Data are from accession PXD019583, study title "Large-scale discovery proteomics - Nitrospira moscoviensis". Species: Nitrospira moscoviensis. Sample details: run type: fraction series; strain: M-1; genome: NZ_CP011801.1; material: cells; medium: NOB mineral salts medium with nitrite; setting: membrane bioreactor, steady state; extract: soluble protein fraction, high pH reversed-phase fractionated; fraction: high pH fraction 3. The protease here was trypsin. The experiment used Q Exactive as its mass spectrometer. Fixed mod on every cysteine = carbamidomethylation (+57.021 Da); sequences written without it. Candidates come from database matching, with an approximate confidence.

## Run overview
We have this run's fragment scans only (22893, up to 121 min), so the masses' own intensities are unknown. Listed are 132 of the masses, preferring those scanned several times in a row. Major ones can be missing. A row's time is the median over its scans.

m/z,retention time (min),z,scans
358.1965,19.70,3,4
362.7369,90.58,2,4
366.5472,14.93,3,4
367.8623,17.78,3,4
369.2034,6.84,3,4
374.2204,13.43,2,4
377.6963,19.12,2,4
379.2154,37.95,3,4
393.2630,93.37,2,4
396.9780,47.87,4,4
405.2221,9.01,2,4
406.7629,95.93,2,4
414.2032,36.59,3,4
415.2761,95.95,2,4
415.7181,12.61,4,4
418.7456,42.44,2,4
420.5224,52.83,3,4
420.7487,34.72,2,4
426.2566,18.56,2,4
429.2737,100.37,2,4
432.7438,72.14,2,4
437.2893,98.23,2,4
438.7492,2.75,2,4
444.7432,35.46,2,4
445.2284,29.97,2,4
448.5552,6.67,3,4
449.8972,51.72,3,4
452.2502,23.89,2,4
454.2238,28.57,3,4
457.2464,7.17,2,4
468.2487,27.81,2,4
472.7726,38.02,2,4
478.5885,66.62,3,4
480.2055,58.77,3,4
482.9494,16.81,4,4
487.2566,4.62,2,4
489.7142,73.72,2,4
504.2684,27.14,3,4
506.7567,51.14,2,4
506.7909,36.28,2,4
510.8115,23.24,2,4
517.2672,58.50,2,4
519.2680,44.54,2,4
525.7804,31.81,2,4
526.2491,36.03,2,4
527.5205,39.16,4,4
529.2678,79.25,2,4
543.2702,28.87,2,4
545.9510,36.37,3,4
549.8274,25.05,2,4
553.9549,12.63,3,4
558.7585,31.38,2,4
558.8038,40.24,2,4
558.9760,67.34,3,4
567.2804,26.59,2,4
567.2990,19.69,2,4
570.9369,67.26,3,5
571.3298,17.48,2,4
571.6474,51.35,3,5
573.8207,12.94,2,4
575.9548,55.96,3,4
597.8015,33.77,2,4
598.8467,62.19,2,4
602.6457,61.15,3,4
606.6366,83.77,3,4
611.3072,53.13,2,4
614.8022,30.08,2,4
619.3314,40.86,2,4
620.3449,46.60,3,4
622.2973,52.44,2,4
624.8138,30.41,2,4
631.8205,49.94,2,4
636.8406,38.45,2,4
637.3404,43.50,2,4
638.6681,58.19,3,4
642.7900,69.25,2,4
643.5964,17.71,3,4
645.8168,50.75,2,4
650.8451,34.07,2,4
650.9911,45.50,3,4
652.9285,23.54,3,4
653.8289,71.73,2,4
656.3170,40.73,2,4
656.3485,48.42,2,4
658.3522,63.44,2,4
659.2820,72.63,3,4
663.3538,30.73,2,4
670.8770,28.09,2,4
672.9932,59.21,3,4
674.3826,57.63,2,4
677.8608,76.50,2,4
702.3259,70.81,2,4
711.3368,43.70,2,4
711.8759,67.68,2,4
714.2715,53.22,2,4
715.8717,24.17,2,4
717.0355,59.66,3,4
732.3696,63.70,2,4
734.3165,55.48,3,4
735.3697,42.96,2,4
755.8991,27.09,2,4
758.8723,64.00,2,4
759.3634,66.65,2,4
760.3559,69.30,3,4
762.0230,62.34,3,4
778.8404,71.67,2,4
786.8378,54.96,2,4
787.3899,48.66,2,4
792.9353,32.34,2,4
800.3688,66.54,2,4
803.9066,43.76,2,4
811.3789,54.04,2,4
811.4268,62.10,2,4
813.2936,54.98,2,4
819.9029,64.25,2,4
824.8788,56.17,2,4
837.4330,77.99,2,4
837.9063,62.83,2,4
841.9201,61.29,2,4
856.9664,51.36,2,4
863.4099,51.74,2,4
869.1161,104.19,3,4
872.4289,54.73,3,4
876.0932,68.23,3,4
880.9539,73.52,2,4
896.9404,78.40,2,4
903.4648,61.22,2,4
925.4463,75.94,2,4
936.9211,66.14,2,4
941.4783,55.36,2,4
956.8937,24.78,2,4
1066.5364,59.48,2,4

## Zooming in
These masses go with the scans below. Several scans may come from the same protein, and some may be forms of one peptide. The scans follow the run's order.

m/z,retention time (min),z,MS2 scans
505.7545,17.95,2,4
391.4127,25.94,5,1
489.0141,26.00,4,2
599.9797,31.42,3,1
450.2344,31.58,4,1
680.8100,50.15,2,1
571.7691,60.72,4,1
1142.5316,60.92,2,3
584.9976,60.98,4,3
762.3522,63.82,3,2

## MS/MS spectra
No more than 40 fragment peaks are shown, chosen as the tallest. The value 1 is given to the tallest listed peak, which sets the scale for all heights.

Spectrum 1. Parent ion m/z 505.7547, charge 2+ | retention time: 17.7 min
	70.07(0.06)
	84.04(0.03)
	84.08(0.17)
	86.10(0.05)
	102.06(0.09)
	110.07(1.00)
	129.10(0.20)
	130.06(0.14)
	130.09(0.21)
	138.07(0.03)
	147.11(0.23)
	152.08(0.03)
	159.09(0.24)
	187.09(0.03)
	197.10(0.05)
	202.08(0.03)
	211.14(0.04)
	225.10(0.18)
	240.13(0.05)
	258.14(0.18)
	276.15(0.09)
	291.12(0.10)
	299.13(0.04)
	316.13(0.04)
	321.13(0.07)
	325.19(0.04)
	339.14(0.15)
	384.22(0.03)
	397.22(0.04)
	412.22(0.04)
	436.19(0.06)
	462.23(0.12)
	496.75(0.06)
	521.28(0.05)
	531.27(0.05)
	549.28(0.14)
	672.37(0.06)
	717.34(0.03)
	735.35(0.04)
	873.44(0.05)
Shortlist:
#1 HSNPLWEK: near certain
Source protein: Putative Nitrite oxidoreductase, alpha subunit (NITMOv2_4538, A0A0K2GJY5)
Fragment annotation:
70.07  immonium P
84.04  immonium E-H2O
84.08  immonium K-NH3
86.10  immonium L/I
102.06  immonium E
110.07  immonium H
129.10  y1-H2O
130.09  y1-NH3
147.11  y1
159.09  immonium W
197.10  a2
202.08  internal SN
211.14  internal PL
225.10  b2
258.14  y2-H2O
276.15  y2
299.13  internal SNP
316.13  internal WE
321.13  b3-H2O
325.19  internal NPL
339.14  b3
397.22  internal PLW
412.22  internal SNPL
436.19  b4
462.23  y3
496.75  precursor-H2O 2+
521.28  a5
531.27  b5-H2O
549.28  b5
672.37  y5
735.35  b6
873.44  y7

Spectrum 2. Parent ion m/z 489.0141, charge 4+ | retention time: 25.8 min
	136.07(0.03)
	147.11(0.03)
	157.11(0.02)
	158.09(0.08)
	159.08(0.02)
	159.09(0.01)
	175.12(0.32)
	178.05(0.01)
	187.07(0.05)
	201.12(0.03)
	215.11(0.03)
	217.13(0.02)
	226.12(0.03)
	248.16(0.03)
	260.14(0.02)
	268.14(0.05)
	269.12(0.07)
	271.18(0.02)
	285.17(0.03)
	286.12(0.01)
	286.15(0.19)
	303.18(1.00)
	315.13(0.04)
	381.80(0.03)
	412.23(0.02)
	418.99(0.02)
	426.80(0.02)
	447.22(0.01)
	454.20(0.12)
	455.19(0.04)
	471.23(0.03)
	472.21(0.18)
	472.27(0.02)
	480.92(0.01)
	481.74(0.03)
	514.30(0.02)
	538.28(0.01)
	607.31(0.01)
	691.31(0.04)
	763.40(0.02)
Shortlist: no reliable match

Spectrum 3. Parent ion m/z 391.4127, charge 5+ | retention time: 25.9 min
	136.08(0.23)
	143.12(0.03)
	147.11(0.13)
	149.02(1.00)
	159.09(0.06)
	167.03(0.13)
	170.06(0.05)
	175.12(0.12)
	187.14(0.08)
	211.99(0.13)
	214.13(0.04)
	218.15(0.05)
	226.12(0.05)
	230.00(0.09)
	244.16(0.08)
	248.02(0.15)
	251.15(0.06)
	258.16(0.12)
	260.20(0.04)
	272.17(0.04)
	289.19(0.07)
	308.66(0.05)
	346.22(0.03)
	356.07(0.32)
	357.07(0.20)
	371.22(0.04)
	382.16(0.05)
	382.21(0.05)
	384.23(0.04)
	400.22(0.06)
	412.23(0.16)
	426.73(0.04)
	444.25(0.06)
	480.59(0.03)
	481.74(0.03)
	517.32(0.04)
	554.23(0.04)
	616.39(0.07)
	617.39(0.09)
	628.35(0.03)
Shortlist:
#1 RTPGVGEHQLHINPQAAK: near certain
Source protein: Putative Nitrite oxidoreductase, alpha subunit (NITMOv2_4538, A0A0K2GJY5)
Fragment annotation:
147.11  y1
218.15  y2
258.16  b2
289.19  y3
371.22  y7 2+
384.23  a4
400.22  y4-NH3
412.23  b4
480.59  b13 3+
481.74  b9 2+
628.35  y6

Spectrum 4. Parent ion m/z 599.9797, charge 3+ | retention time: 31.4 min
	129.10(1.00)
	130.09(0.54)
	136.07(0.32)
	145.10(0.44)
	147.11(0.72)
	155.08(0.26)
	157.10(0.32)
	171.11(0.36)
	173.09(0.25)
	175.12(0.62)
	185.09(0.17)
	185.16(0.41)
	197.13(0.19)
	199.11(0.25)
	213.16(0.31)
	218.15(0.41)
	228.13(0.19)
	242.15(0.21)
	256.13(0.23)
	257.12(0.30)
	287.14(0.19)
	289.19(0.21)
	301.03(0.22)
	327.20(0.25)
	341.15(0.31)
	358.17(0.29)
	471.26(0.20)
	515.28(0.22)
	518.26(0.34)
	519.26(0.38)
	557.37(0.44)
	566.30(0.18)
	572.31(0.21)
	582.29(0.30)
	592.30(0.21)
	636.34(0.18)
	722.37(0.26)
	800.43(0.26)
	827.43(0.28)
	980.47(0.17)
Compared with scan 3, the neutral mass is about 155.11 Da lighter. Recurring here: that scan's y1, y2 and y3.
Shortlist:
#1 TPGVGEHQLHINPQ[Deamidated]AAK: likely
Source protein: Putative Nitrite oxidoreductase, alpha subunit (NITMOv2_4538, A0A0K2GJY5), if the peptide is right
Fragment annotation:
129.10  y1-H2O
130.09  y1-NH3
145.10  y3 2+
147.11  y1
171.11  a2
199.11  b2
218.15  y2
228.13  a3
256.13  b3
289.19  y3
341.15  internal NPQ[Deamidated]
515.28  y5
722.37  y13 2+

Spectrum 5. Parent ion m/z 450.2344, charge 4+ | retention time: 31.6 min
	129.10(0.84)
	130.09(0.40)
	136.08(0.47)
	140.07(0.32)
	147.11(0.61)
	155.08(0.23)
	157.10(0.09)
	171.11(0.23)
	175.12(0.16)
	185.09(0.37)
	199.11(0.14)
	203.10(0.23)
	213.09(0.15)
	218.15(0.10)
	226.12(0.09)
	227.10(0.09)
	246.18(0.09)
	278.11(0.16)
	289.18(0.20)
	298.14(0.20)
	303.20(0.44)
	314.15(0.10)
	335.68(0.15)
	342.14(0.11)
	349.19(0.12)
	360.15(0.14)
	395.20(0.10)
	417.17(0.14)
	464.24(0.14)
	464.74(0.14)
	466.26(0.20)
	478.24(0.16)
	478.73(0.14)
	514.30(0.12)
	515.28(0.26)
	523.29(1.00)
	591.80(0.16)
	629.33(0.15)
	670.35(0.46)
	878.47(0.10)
Shortlist:
#1 TPGVGEHQ[Deamidated]LHINPQAAK: toss-up
#2 TPGVGEHQLHIN[Deamidated]PQAAK: long shot
#3 TPGVGEHQLHINPQ[Deamidated]AAK: long shot
Source protein: Putative Nitrite oxidoreductase, alpha subunit (NITMOv2_4538, A0A0K2GJY5)
Fragment annotation (first sequence):
129.10  y1-H2O
130.09  y1-NH3
147.11  y1
171.11  a2
199.11  b2
218.15  y2
289.18  y3
514.30  y5
629.33  y11 2+
878.47  y8

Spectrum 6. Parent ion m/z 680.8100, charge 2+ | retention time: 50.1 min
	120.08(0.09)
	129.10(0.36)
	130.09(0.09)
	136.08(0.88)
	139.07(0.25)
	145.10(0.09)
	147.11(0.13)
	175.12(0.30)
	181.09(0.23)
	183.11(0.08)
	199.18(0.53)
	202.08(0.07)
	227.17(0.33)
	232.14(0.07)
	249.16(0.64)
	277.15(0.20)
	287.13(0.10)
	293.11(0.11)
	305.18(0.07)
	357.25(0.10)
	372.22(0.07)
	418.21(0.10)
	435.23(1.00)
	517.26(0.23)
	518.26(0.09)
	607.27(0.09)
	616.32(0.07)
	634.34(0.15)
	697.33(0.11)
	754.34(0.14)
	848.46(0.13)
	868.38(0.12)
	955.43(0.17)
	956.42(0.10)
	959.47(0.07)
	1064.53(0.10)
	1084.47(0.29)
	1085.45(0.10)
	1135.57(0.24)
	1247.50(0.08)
Shortlist:
#1 IYESNFGDPYR: near certain
Source protein: Putative Nitrite oxidoreductase, alpha subunit (NITMOv2_4538, A0A0K2GJY5)
Fragment annotation:
120.08  immonium F
136.08  immonium Y
175.12  y1
202.08  internal SN
249.16  a2
277.15  b2
293.11  internal YE
418.21  y3-NH3
435.23  y3
607.27  b5
754.34  b6
868.38  y7
955.43  y8
1084.47  y9

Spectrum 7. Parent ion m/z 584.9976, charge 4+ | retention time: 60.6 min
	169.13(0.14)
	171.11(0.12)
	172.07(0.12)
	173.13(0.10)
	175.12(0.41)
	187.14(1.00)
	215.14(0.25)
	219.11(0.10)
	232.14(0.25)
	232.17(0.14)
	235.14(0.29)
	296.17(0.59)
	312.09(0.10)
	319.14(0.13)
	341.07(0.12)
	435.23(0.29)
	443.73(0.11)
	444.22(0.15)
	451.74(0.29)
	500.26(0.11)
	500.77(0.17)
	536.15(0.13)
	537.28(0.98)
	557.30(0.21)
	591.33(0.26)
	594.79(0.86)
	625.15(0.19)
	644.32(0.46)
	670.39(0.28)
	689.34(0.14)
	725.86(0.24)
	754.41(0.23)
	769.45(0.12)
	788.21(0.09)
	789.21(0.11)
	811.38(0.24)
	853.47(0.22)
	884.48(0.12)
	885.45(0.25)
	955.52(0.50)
Shortlist:
#1 GINDGDYVYVDGNPVDRPYR plus an iron(III) ion in place of three protons (+52.911 Da), site not determined: very likely
Source protein: Putative Nitrite oxidoreductase, alpha subunit (NITMOv2_4538, A0A0K2GJY5)
Fragment annotation:
171.11  b2
172.07  internal GN
175.12  y1
296.17  y4 2+
435.23  y3
451.74  y7 2+
500.26  y8-NH3 2+
537.28  y9 2+
591.33  y4
594.79  y10 2+
644.32  y11 2+
689.34  y5-NH3
725.86  y12 2+
885.45  y7-NH3

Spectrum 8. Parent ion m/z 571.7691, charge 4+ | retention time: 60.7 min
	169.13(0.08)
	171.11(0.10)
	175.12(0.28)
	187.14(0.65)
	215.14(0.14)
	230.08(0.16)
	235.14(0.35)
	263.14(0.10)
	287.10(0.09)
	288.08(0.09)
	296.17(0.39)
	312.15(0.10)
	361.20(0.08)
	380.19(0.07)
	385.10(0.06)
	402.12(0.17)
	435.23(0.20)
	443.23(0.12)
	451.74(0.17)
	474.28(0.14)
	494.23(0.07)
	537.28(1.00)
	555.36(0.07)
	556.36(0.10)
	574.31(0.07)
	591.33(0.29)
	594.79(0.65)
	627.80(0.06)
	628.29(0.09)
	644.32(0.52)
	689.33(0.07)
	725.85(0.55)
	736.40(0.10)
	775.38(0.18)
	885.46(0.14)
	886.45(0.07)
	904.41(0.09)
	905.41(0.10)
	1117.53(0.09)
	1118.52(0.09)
Relative to scan 7, the neutral mass is about 52.91 Da lighter. Recurring here: scan 7's y3, y4, y4 2+, y7 2+, y9 2+, y10 2+, y11 2+ and y12 2+.
Shortlist:
#1 GINDGDYVYVDGNPVDRPYR: near certain
Source protein: Putative Nitrite oxidoreductase, alpha subunit (NITMOv2_4538, A0A0K2GJY5)
Fragment annotation:
171.11  b2
175.12  y1
230.08  internal ND
235.14  internal YV-CO
263.14  internal YV
287.10  internal NDG
288.08  internal DGD
296.17  y4 2+
312.15  internal PVD
402.12  internal NDGD
435.23  y3
443.23  y7-NH3 2+
451.74  y7 2+
537.28  y9 2+
574.31  y4-NH3
591.33  y4
594.79  y10 2+
644.32  y11 2+
689.33  y5-NH3
725.85  y12 2+
885.46  y7-NH3

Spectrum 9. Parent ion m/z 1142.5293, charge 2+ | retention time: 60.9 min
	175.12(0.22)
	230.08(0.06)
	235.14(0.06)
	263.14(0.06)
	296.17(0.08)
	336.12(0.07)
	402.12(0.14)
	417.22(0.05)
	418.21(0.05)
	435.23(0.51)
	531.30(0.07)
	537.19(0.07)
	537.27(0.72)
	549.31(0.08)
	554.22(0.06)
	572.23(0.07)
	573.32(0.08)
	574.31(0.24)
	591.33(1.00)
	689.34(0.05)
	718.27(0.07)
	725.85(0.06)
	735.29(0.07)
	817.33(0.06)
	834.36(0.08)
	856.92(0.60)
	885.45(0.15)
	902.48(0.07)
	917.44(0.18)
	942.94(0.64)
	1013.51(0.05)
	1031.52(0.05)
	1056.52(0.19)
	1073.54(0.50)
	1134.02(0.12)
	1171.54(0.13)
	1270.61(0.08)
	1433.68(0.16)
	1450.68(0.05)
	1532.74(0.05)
Same neutral mass as scan 8, in a different charge state and at about the same time. The peaks in common include scan 8's y1, y3, y4 and y12 2+.
Shortlist:
#1 GINDGDYVYVDGNPVDRPYR: very likely
Source protein: Putative Nitrite oxidoreductase, alpha subunit (NITMOv2_4538, A0A0K2GJY5)
Fragment annotation:
175.12  y1
230.08  internal ND
235.14  internal YV-CO
263.14  internal YV
336.12  internal GDY
402.12  internal NDGD
417.22  y3-H2O
418.21  y3-NH3
435.23  y3
554.22  b6-H2O
572.23  b6
573.32  y4-H2O
574.31  y4-NH3
591.33  y4
689.34  y5-NH3
718.27  b7-NH3
725.85  y12 2+
735.29  b7
817.33  b8-NH3
834.36  b8
856.92  y14 2+
885.45  y7-NH3
902.48  y7
942.94  y16 2+
1056.52  y9-NH3
1073.54  y9
1134.02  precursor-NH3 2+
1171.54  y10-NH3
1270.61  y11-NH3
1433.68  y12-NH3
1532.74  y13-NH3

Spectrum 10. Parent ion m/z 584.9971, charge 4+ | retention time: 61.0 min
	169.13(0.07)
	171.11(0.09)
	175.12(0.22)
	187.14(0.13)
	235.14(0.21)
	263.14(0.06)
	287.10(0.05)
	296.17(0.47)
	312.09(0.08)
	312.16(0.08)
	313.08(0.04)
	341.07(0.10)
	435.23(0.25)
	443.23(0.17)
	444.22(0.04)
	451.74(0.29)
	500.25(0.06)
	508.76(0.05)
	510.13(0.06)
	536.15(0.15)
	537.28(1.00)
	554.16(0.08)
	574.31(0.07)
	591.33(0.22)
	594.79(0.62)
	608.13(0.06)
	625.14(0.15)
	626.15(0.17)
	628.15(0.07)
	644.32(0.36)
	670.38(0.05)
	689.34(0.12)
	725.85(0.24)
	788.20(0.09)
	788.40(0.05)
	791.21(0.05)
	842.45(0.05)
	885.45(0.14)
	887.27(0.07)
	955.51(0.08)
The same precursor as scan 7 and at about the same time. Recurring here: that scan's y3, y4, y4 2+, y7 2+, y9 2+, y10 2+, y11 2+ and y12 2+.
Shortlist:
#1 GINDGDYVYVDGNPVDRPYR with an iron(III) ion in place of three protons (+52.911 Da) (unlocalised): very likely
Source protein: Putative Nitrite oxidoreductase, alpha subunit (NITMOv2_4538, A0A0K2GJY5)
Fragment annotation:
171.11  b2
175.12  y1
235.14  internal YV-CO
263.14  internal YV
287.10  internal DGN
296.17  y4 2+
312.16  internal PVD
435.23  y3
443.23  y7-NH3 2+
451.74  y7 2+
500.25  y8-NH3 2+
508.76  y8 2+
537.28  y9 2+
574.31  y4-NH3
591.33  y4
594.79  y10 2+
625.14  b6
644.32  y11 2+
689.34  y5-NH3
725.85  y12 2+
788.20  b7
788.40  y6-NH3
885.45  y7-NH3
887.27  b8

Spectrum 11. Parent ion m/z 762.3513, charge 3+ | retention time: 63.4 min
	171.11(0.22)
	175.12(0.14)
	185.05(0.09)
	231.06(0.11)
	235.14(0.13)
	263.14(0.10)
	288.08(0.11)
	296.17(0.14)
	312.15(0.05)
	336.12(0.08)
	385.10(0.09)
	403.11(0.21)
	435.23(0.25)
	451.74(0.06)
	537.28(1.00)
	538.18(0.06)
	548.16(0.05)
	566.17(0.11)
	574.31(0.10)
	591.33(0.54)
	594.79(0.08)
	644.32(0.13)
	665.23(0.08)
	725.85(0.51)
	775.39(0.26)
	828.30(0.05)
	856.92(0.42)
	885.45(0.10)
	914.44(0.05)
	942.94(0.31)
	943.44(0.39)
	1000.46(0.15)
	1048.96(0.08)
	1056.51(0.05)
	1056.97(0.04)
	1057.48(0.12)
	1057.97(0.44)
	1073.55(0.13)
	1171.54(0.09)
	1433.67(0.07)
Relative to scan 8, this peptide measures about 0.98 Da heavier. The peaks in common include scan 8's y3, y4, y4 2+, y7 2+, y9 2+, y10 2+, y11 2+ and y12 2+.
Shortlist:
#1 GIN[Deamidated]DGDYVYVDGNPVDRPYR: near certain
Source protein: Putative Nitrite oxidoreductase, alpha subunit (NITMOv2_4538, A0A0K2GJY5)
Fragment annotation:
171.11  b2
175.12  y1
231.06  internal N[Deamidated]D
235.14  internal YV-CO
263.14  internal YV
288.08  internal N[Deamidated]DG
296.17  y4 2+
312.15  internal PVD
336.12  internal GDY
403.11  internal N[Deamidated]DGD
435.23  y3
451.74  y7 2+
537.28  y9 2+
574.31  y4-NH3
591.33  y4
594.79  y10 2+
644.32  y11 2+
725.85  y12 2+
775.39  y13 2+
856.92  y14 2+
885.45  y7-NH3
914.44  y15 2+
942.94  y16 2+
943.44  y16 2+ M+1
1000.46  y17 2+
1048.96  y18-H2O 2+
1056.51  y9-NH3
1057.97  y18 2+
1073.55  y9
1171.54  y10-NH3
1433.67  y12-NH3

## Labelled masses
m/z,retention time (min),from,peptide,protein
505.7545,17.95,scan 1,HSNPLWEK,"Putative Nitrite oxidoreductase, alpha subunit (A0A0K2GJY5)"
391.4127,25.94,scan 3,RTPGVGEHQLHINPQAAK,"Putative Nitrite oxidoreductase, alpha subunit (A0A0K2GJY5)"
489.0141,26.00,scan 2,no label,-
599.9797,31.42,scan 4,TPGVGEHQLHINPQ[Deamidated]AAK (uncertain),"Putative Nitrite oxidoreductase, alpha subunit (A0A0K2GJY5), if the peptide is right"
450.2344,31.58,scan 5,TPGVGEHQ[Deamidated]LHINPQAAK (site uncertain),"Putative Nitrite oxidoreductase, alpha subunit (A0A0K2GJY5)"
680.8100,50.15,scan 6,IYESNFGDPYR,"Putative Nitrite oxidoreductase, alpha subunit (A0A0K2GJY5)"
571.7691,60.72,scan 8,GINDGDYVYVDGNPVDRPYR,"Putative Nitrite oxidoreductase, alpha subunit (A0A0K2GJY5)"
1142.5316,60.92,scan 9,GINDGDYVYVDGNPVDRPYR,"Putative Nitrite oxidoreductase, alpha subunit (A0A0K2GJY5)"
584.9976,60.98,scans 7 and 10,"GINDGDYVYVDGNPVDRPYR, carrying an iron(III) ion in place of three protons (+52.911 Da) at an undetermined site","Putative Nitrite oxidoreductase, alpha subunit (A0A0K2GJY5)"
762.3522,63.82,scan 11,GIN[Deamidated]DGDYVYVDGNPVDRPYR,"Putative Nitrite oxidoreductase, alpha subunit (A0A0K2GJY5)"

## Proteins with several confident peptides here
- Scans 1, 3, 5, 6, 7, 8, 9, 10 and 11: 5 peptides of Putative Nitrite oxidoreductase, alpha subunit (NITMOv2_4538, A0A0K2GJY5). These scans cover residues 896-903, 930-940, 944-961 and 964-983 of its 1145 residues. Scan 4 may belong here too.